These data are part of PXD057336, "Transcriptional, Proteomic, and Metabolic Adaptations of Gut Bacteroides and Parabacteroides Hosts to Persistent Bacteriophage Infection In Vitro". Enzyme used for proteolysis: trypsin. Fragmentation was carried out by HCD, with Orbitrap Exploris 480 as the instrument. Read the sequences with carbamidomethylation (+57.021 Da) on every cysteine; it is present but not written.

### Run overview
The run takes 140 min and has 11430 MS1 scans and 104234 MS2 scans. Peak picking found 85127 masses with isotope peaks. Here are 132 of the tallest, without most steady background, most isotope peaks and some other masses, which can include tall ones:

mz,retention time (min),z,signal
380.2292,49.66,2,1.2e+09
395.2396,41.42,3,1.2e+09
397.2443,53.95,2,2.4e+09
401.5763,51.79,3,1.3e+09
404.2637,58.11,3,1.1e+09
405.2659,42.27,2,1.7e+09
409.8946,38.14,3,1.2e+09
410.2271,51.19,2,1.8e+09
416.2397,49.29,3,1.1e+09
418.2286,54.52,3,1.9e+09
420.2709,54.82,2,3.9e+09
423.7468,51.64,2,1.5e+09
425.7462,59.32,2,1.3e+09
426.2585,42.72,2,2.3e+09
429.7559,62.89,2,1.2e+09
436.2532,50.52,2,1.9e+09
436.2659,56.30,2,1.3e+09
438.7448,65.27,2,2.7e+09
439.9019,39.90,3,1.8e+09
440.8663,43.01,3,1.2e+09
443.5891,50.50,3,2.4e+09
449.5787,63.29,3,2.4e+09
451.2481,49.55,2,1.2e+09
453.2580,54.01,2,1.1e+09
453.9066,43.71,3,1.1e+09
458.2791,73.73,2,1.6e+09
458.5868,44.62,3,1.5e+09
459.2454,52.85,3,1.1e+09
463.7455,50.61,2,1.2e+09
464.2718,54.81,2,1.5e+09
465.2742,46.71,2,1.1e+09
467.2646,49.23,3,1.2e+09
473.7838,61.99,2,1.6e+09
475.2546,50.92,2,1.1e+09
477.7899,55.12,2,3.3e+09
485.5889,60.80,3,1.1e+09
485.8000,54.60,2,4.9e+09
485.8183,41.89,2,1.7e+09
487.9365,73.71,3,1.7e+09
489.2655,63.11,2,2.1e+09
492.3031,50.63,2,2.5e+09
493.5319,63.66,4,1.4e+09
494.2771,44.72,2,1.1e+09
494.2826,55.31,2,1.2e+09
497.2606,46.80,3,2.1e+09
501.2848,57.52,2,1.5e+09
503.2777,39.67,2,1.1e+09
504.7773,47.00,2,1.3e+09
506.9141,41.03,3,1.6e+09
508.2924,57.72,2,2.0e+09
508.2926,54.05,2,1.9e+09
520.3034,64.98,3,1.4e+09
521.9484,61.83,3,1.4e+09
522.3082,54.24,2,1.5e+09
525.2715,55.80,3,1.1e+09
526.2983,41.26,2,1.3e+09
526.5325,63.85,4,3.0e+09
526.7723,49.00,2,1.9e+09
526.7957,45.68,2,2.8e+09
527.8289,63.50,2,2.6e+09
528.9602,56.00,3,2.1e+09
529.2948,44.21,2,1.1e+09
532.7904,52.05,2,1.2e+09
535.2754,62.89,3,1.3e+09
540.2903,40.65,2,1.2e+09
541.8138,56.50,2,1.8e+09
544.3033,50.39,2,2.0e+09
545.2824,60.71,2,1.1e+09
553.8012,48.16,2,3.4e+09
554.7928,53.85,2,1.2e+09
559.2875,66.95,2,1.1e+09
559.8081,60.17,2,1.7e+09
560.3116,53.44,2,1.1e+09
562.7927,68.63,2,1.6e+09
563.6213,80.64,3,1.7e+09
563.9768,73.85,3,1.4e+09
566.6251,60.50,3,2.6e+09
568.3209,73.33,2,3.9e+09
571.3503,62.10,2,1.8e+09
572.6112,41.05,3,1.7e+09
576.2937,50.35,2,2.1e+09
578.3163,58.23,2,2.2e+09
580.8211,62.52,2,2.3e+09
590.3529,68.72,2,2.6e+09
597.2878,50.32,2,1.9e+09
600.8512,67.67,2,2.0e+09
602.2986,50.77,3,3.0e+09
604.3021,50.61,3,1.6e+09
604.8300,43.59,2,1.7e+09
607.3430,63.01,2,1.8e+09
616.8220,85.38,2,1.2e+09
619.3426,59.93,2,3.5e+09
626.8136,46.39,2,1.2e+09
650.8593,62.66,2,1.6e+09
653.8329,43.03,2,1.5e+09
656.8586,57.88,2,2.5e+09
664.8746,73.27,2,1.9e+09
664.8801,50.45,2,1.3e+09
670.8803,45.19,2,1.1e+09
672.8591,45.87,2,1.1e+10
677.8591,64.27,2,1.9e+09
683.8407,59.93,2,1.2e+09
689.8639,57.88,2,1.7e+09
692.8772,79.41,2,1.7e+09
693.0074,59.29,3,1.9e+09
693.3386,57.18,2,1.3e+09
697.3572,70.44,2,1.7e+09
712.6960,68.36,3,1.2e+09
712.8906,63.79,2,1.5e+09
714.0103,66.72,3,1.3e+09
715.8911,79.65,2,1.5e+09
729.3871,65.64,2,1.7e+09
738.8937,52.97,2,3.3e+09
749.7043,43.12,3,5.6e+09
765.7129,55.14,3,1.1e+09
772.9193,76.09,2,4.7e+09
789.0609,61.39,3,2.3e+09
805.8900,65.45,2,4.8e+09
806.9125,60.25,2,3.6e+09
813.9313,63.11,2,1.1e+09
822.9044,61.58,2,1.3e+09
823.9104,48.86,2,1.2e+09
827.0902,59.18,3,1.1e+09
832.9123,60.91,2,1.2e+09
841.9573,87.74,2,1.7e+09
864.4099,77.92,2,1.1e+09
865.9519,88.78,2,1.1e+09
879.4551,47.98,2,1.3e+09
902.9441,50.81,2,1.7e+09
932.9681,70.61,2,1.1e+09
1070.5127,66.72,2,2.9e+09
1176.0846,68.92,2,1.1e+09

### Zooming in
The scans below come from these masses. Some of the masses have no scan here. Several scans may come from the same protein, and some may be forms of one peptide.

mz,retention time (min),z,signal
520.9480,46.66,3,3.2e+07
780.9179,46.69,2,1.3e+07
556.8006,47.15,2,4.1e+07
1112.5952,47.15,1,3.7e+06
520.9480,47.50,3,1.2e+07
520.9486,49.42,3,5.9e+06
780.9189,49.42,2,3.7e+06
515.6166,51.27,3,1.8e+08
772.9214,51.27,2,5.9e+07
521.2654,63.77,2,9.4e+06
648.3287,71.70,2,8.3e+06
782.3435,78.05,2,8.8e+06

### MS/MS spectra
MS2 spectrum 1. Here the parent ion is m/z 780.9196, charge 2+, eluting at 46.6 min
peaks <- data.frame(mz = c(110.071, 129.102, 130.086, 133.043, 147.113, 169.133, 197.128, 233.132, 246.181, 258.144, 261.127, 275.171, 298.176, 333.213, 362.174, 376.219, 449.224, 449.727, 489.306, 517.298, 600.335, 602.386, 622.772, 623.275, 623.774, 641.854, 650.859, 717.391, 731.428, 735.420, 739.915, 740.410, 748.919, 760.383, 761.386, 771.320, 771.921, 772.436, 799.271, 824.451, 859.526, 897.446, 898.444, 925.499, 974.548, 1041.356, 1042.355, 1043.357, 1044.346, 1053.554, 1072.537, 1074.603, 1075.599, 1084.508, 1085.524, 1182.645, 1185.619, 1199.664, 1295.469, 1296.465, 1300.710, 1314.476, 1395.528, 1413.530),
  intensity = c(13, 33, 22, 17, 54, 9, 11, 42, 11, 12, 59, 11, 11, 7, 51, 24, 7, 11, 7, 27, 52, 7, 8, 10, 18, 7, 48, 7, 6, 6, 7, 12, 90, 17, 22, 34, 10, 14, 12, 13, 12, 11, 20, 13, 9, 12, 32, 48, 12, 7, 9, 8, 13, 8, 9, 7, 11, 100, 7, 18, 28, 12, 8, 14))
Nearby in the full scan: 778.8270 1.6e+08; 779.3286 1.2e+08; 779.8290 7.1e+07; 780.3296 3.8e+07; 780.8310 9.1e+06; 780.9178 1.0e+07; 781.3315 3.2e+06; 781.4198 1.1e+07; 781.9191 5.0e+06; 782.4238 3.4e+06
Interpretation: M[Oxidation]ITPQDKELLTQK (confidence 99%)
Peak labels: y1-H2O 129.102, y1-NH3 130.086, y1 147.113, b2-CH4SO 197.128, a2 233.132, y2-NH3 258.144, b2 261.127, y2 275.171, b3-CH4SO 298.176, b3 362.174, y3 376.219, y4 489.306, y10++ 600.335, y5 602.386, y11-H2O++ 641.854, y11++ 650.859, y6 731.428, prec-CH4SO++ 748.919, y7 859.526, y8 974.548, b9 1072.537, y10-NH3 1182.645, b10 1185.619, y10 1199.664, y11 1300.710

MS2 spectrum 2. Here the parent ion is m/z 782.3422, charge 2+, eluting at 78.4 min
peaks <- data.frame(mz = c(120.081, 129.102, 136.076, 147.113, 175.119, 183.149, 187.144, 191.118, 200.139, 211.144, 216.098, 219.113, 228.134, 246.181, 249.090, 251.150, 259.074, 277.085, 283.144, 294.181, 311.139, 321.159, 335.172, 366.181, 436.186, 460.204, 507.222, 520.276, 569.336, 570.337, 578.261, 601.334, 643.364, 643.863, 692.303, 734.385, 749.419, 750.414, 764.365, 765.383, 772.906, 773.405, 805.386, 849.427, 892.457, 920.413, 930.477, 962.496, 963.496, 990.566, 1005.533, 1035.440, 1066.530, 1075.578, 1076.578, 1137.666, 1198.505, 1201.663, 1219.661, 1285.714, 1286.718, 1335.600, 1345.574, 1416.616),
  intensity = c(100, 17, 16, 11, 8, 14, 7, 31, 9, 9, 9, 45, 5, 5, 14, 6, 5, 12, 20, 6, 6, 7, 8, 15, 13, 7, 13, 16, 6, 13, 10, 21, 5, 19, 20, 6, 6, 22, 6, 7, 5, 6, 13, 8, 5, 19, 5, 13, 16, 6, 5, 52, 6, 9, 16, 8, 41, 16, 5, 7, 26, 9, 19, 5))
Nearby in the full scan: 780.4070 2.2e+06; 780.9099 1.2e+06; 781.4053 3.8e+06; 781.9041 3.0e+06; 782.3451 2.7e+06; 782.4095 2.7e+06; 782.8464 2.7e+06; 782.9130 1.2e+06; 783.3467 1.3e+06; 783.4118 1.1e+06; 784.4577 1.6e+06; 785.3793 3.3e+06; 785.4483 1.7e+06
Interpretation: FAFYDDLNAACEK (confidence 99%)
Peak labels: immonium F 120.081, y1-H2O 129.102, immonium Y 136.076, y1 147.113, a2 191.118, internal-LN-CO 200.139, b2 219.113, internal-LN 228.134, internal-FY-CO 283.144, internal-FY 311.139, b3 366.181, y3 436.186, y4 507.222, y5 578.261, y6 692.303, y7 805.386, y8 920.413, y9 1035.440, y10 1198.505, y11 1345.574, y12 1416.616
Probably co-isolated: M[Oxidation]EPIINSQLPEFK, 2+, precursor 781.40. Ions: b2 277.085, y2 294.181, y4 520.276, y8 962.496, y9 1075.578, y11 1285.714

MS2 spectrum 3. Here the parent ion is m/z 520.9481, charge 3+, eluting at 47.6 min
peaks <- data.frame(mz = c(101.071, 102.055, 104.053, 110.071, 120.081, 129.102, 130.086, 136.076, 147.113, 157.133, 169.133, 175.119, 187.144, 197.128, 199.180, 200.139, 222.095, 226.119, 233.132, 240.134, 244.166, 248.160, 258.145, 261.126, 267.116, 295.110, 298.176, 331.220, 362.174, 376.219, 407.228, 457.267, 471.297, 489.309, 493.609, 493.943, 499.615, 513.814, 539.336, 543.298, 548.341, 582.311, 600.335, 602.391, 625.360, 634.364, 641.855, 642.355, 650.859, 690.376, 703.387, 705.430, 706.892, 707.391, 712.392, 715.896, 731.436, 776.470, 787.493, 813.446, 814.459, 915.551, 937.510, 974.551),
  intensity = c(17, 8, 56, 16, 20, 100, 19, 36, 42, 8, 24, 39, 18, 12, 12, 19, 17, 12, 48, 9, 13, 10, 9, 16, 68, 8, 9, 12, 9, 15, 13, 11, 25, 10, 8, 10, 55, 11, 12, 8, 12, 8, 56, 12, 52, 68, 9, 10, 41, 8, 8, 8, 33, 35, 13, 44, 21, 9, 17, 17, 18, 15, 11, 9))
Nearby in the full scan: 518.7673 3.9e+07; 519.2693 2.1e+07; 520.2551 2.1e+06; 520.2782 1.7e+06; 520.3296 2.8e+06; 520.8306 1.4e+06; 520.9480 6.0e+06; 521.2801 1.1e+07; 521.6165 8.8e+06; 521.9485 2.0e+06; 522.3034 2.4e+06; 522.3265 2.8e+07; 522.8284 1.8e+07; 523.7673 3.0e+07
The same neutral mass as scan 1, in a different charge state. The peaks in common include that scan's b3, y1, y3, y5, y6, y8, y10++ and y11++.
Interpretation: M[Oxidation]ITPQDKELLTQK (confidence 99%)
Peak labels: immonium Q 101.071, immonium E 102.055, immonium M 104.053, y1-H2O 129.102, y1-NH3 130.086, y1 147.113, b2-CH4SO 197.128, a2 233.132, y2-NH3 258.145, b2 261.126, b3-CH4SO 298.176, b3 362.174, y3 376.219, internal-ELLT 457.267, y4-H2O 471.297, prec-CH4SO+++ 499.615, y9-NH3++ 543.298, y10++ 600.335, y5 602.391, y11-H2O++ 641.855, y11-H2O++ isotope 642.355, y11++ 650.859, y6 731.436, y8 974.551

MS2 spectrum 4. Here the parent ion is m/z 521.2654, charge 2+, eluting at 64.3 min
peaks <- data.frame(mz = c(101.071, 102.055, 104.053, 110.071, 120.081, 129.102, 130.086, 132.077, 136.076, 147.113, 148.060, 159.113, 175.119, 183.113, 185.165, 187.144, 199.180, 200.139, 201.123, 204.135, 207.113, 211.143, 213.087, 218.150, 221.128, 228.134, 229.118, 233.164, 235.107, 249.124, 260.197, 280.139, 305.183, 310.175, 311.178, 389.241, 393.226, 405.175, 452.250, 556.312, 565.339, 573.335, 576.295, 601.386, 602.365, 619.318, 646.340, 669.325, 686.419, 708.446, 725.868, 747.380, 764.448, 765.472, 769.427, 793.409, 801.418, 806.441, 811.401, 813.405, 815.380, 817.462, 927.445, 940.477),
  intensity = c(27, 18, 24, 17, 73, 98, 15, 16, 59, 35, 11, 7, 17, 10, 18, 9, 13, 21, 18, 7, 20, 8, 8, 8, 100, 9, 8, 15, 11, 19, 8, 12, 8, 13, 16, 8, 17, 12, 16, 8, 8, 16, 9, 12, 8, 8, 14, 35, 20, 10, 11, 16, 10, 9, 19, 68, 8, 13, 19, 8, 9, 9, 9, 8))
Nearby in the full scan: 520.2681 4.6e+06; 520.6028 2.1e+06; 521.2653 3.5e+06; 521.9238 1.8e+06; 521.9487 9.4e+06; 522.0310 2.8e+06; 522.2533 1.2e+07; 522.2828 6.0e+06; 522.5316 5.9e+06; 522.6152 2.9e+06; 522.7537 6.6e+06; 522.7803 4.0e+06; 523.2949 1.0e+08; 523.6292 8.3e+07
Interpretation: TFFEQIEK (confidence 98%)
Peak labels: immonium Q 101.071, immonium E 102.055, immonium F 120.081, y1-H2O 129.102, y1-NH3 130.086, y1 147.113, a2 221.128, b2 249.124, y3 389.241, internal-FEQ 405.175, y5 646.340, y6 793.409, y7 940.477
Probably co-isolated: AAHLPEQMIQNIAK, 3+, precursor 521.95. Ions: y2 218.150, b3 280.139, b4 393.226, y5 573.335, b6 619.318, y6 686.419, b7 747.380, y7 817.462

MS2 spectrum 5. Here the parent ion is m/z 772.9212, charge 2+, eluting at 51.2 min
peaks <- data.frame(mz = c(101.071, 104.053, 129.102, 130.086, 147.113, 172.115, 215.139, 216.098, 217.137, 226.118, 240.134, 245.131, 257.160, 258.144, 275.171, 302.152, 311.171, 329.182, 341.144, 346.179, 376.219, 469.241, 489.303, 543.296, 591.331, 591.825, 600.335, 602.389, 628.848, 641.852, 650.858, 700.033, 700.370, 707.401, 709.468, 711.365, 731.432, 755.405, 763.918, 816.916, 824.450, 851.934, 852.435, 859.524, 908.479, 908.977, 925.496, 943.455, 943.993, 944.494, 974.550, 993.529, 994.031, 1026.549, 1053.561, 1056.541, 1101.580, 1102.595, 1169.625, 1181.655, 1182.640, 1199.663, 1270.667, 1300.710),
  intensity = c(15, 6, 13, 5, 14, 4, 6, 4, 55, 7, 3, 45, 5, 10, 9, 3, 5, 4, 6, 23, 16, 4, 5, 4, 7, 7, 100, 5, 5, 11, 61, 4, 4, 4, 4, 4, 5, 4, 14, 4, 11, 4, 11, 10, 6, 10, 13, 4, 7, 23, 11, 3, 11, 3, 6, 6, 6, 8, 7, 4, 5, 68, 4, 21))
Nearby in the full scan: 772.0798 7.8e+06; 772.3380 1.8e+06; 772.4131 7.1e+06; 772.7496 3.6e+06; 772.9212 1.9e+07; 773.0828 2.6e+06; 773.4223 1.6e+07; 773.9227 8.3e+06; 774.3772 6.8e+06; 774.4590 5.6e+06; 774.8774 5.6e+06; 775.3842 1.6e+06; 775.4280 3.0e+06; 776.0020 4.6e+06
Relative to scan 3, this peptide measures about 15.99 Da lighter. Shared peaks include scan 3's y1, y3, y5, y6, y8, y10++ and y11++. Moved by the same mass: that scan's b2 to 245.131, b3 to 346.179.
Interpretation: MITPQDKELLTQK (confidence 99%)
Peak labels: immonium Q 101.071, immonium M 104.053, y1-H2O 129.102, y1-NH3 130.086, y1 147.113, internal-IT 215.139, a2 217.137, internal-PQ 226.118, b2 245.131, y2-H2O 257.160, y2-NH3 258.144, y2 275.171, internal-PQD 341.144, b3 346.179, y3 376.219, internal-PQDK 469.241, y4 489.303, y9-NH3++ 543.296, y10-H2O++ 591.331, y10-NH3++ 591.825, y10++ 600.335, y5 602.389, y11-H2O++ 641.852, y11++ 650.858, y12++ 707.401, internal-PQDKEL 711.365, y6 731.432, prec-H2O++ 763.918, y7 859.524, b8 943.455, y8 974.550, b9 1056.541, b10 1169.625, y10-H2O 1181.655, y10-NH3 1182.640, y10 1199.663, b11 1270.667, y11 1300.710

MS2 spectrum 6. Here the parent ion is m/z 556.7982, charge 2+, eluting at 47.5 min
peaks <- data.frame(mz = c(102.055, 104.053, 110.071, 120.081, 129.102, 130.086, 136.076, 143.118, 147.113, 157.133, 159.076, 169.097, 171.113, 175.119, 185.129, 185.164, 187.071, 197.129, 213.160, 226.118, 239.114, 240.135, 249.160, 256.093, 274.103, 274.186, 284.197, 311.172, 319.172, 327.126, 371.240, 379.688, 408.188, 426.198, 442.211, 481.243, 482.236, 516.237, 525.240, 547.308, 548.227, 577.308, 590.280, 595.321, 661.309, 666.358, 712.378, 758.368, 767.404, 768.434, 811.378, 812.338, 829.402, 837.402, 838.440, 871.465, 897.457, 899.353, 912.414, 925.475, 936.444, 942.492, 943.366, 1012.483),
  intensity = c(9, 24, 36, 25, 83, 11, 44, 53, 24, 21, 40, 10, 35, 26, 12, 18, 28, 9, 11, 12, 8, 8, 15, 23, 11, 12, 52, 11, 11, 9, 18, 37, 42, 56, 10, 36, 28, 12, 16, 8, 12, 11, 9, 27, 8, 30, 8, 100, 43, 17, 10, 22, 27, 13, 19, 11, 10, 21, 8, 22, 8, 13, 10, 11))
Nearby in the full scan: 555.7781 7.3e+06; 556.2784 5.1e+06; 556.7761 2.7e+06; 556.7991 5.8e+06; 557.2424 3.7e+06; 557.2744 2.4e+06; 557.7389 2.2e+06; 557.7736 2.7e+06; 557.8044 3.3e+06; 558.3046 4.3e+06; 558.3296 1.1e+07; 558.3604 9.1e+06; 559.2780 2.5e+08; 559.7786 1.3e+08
Interpretation: GILAPAADEQK (confidence 90%)
Peak labels: immonium E 102.055, y1-H2O 129.102, y1-NH3 130.086, a2 143.118, y1 147.113, b2 171.113, internal-APA 240.135, b3 284.197, internal-APAA 311.172, y7++ 379.688, y5 590.280, y6 661.309, y7 758.368, y8 829.402, b9 838.440, y9 942.492

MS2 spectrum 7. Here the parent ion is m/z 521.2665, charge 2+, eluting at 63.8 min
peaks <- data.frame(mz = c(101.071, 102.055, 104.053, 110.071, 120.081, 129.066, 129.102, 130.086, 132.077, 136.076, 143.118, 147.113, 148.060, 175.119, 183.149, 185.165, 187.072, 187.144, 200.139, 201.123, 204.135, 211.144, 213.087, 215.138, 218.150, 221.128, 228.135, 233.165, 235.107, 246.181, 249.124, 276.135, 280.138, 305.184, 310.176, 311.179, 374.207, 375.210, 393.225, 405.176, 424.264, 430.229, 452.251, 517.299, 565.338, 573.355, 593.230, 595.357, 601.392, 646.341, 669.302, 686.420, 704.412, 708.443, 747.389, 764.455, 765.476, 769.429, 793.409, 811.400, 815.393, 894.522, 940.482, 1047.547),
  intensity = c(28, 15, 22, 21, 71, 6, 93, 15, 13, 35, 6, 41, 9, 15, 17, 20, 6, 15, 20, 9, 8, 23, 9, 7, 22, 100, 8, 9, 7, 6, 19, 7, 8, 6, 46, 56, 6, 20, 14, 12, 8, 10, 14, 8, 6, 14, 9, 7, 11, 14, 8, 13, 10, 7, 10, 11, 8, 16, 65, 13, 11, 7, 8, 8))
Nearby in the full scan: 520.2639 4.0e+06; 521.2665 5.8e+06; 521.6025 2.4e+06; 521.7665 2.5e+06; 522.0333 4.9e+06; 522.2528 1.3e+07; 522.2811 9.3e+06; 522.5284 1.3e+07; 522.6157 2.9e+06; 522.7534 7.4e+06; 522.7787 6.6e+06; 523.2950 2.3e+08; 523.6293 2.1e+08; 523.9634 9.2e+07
The same precursor as scan 4. Recurring here: scan 4's b2, y1, y5, y6 and y7.
Interpretation: TFFEQIEK (confidence 99%)
Peak labels: immonium Q 101.071, immonium E 102.055, immonium F 120.081, y1-H2O 129.102, y1-NH3 130.086, y1 147.113, a2 221.128, b2 249.124, internal-FEQ 405.176, y4 517.299, y5 646.341, y6 793.409, y7 940.482
Probably co-isolated: NCGFIFTGK, 2+, precursor 522.25. Ions: y2 204.135, y3 305.184, y4 452.251, y5 565.338, y7 769.429

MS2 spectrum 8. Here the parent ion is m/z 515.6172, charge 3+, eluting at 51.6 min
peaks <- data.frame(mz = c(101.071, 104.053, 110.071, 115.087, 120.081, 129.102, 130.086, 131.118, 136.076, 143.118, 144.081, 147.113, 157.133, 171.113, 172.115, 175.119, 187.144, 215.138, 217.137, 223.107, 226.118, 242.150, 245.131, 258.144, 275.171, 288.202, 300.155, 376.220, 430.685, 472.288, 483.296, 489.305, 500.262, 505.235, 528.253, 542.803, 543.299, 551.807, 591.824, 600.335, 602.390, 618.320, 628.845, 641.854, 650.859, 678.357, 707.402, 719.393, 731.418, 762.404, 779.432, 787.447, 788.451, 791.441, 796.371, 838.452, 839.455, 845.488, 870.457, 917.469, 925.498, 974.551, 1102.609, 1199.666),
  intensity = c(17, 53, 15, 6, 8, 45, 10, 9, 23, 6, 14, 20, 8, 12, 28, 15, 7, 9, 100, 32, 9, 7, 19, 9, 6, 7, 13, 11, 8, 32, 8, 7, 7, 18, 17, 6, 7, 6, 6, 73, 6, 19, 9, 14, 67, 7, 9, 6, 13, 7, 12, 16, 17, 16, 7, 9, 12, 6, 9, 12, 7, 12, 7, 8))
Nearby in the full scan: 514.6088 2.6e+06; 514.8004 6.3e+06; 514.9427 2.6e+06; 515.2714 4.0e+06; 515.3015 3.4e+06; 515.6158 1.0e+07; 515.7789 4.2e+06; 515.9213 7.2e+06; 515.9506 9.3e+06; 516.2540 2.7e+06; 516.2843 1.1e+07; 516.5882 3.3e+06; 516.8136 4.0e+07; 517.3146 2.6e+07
Same neutral mass as scan 5, in a different charge state and at about the same time. Shared peaks include scan 5's y3, y4, y5, y8, y10, y10++, y11++ and y12++.
Interpretation: MITPQDKELLTQK (confidence 99%)
Peak labels: immonium Q 101.071, immonium M 104.053, y1-H2O 129.102, y1-NH3 130.086, y1 147.113, internal-IT-CO 187.144, internal-IT 215.138, a2 217.137, internal-PQ 226.118, b2 245.131, y2-NH3 258.144, y2 275.171, y3 376.220, y4 489.305, y9-H2O++ 542.803, y9-NH3++ 543.299, y9++ 551.807, y10-NH3++ 591.824, y10++ 600.335, y5 602.390, y11-H2O++ 641.854, y11++ 650.859, y12++ 707.402, y8 974.551, y9 1102.609, y10 1199.666
Probably co-isolated: IGEIIGGSER, 2+, precursor 515.78. Ions: b2 171.113, y1 175.119, b3 300.155, y5 505.235, y6 618.320, y9 917.469

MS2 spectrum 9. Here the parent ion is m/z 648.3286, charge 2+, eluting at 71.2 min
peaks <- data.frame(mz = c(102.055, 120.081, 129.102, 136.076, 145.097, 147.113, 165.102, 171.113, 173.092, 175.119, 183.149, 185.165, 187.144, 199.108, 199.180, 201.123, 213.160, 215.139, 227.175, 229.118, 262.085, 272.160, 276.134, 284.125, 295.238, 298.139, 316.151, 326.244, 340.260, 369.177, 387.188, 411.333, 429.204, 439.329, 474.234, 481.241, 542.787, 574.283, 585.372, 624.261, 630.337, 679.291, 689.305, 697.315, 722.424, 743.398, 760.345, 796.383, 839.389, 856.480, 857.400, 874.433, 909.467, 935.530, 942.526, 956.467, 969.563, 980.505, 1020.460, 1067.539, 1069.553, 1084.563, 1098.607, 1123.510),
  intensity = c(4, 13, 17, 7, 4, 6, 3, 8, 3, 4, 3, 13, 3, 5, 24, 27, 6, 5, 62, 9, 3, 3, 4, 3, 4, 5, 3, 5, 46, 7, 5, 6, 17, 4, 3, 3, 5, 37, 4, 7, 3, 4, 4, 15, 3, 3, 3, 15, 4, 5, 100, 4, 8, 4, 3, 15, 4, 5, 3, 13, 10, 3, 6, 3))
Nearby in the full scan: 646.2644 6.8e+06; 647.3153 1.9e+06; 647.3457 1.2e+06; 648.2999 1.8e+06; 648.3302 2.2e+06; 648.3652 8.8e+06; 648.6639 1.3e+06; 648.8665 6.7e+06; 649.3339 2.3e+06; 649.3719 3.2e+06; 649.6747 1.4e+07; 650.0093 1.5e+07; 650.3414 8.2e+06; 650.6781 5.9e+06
Interpretation: DISALVSEGNYK (confidence 99%)
Peak labels: immonium E 102.055, y1-H2O 129.102, immonium Y 136.076, y1 147.113, a2 201.123, b2 229.118, internal-ISA 272.160, b3-H2O 298.139, b3 316.151, b4-H2O 369.177, b4 387.188, y4 481.241, y6 697.315, y7 796.383, y8 909.467, y9 980.505, y10 1067.539
Probably co-isolated: LLLVPADPQDSK, 2+, precursor 648.36. Ions: b2 227.175, b3 340.260, b4 439.329, y5 574.283, y6 689.305, y7 760.345, y8 857.400, y9 956.467, y10 1069.553

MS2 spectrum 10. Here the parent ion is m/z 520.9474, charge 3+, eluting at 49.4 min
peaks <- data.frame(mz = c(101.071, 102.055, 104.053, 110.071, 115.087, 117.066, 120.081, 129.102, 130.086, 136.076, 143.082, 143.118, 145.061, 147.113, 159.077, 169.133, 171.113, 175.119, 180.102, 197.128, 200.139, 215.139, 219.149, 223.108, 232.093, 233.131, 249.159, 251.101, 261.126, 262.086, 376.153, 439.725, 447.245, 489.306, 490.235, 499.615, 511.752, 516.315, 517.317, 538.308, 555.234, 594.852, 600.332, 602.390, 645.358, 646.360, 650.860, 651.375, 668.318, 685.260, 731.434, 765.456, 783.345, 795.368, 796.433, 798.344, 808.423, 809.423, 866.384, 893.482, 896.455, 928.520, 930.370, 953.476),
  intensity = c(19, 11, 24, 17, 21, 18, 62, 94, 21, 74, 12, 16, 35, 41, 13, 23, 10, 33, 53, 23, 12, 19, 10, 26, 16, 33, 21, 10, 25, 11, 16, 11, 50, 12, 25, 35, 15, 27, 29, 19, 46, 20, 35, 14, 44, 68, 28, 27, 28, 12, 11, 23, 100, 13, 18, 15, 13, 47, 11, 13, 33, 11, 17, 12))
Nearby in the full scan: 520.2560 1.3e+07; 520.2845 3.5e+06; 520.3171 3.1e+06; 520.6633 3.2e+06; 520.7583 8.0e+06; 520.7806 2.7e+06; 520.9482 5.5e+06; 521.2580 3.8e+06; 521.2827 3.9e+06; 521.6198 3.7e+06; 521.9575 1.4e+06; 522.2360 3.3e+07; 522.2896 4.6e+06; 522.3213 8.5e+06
The same precursor as scan 3, but 2 min later. The peaks in common include that scan's b2, y1, y5, y6, y10++ and y11++.
Interpretation: M[Oxidation]ITPQDKELLTQK (confidence 99%)
Peak labels: immonium Q 101.071, immonium E 102.055, immonium M 104.053, y1-H2O 129.102, y1-NH3 130.086, y1 147.113, y3-NH3++ 180.102, b2-CH4SO 197.128, a2 233.131, b2 261.126, y4 489.306, prec-CH4SO+++ 499.615, y10++ 600.332, y5 602.390, y11++ 650.860, y6 731.434
Probably co-isolated: SGSYEEVLR, 2+, precursor 520.26. Ions: b2 145.061, y1 175.119, b3 232.093, y4 516.315, y5 645.358, y6 808.423

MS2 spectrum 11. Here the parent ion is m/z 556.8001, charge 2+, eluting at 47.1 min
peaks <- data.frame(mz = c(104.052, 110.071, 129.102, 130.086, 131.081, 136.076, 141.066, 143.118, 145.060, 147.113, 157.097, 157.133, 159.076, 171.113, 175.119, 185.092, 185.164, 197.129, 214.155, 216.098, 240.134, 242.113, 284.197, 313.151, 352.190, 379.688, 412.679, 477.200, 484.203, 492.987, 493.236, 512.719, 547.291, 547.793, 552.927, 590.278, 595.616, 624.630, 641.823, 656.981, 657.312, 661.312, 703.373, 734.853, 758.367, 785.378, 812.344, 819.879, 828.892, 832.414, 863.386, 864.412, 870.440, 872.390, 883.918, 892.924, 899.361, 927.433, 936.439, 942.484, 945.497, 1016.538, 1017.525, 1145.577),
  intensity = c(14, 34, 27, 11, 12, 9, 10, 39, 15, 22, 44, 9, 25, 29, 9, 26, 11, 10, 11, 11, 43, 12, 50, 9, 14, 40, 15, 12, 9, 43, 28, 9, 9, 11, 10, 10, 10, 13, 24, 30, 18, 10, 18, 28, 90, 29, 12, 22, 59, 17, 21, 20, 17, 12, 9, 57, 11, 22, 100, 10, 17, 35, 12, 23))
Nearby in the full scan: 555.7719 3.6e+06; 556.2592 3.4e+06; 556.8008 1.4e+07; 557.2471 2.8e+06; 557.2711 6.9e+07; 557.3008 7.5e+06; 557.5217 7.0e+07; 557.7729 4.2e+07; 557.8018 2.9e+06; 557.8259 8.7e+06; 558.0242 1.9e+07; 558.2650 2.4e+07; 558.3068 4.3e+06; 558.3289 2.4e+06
Same precursor as scan 6 and at about the same time. The peaks in common include scan 6's b2, b3, y1, y5, y6, y7, y7++ and y9.
Interpretation: GILAPAADEQK (confidence 99%)
Peak labels: y1-H2O 129.102, y1-NH3 130.086, a2 143.118, y1 147.113, b2 171.113, internal-APA 240.134, b3 284.197, y7++ 379.688, internal-PAADE 484.203, prec-H2O++ 547.793, y5 590.278, y6 661.312, y7 758.367, y9 942.484
Probably co-isolated: ASVPSGASTGEHEALELRDGDK, 4+, precursor 557.27. Ions: b2 159.076, y6 703.373, y7 832.414, y8 945.497, y9 1016.538, y10 1145.577

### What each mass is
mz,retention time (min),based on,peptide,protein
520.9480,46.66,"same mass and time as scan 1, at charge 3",M[Oxidation]ITPQDKELLTQK,DUF4301 family protein (A0A4V1YV07)
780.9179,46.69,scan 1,M[Oxidation]ITPQDKELLTQK,DUF4301 family protein (A0A4V1YV07)
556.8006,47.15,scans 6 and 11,GILAPAADEQK,DUF4301 family protein (A0A4V1YV07)
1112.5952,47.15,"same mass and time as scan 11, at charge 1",GILAPAADEQK,DUF4301 family protein (A0A4V1YV07)
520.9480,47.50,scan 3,M[Oxidation]ITPQDKELLTQK,DUF4301 family protein (A0A4V1YV07)
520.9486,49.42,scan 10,M[Oxidation]ITPQDKELLTQK,DUF4301 family protein (A0A4V1YV07)
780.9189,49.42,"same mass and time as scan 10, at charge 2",M[Oxidation]ITPQDKELLTQK,DUF4301 family protein (A0A4V1YV07)
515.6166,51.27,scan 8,MITPQDKELLTQK,DUF4301 family protein (A0A4V1YV07)
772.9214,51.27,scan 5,MITPQDKELLTQK,DUF4301 family protein (A0A4V1YV07)
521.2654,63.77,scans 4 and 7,TFFEQIEK,DUF4301 family protein (A0A4V1YV07)
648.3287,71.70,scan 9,DISALVSEGNYK,DUF4301 family protein (A0A4V1YV07)
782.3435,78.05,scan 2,FAFYDDLNAACEK,DUF4301 family protein (A0A4V1YV07)

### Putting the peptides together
- Scans 1, 2, 3, 4, 5, 6, 7, 8, 9, 10 and 11: 5 peptides of DUF4301 family protein (DWZ32_07550, A0A4V1YV07, Bacteroides intestinalis). These scans cover residues 1-13, 45-55, 106-126 and 131-142 of its 505 residues.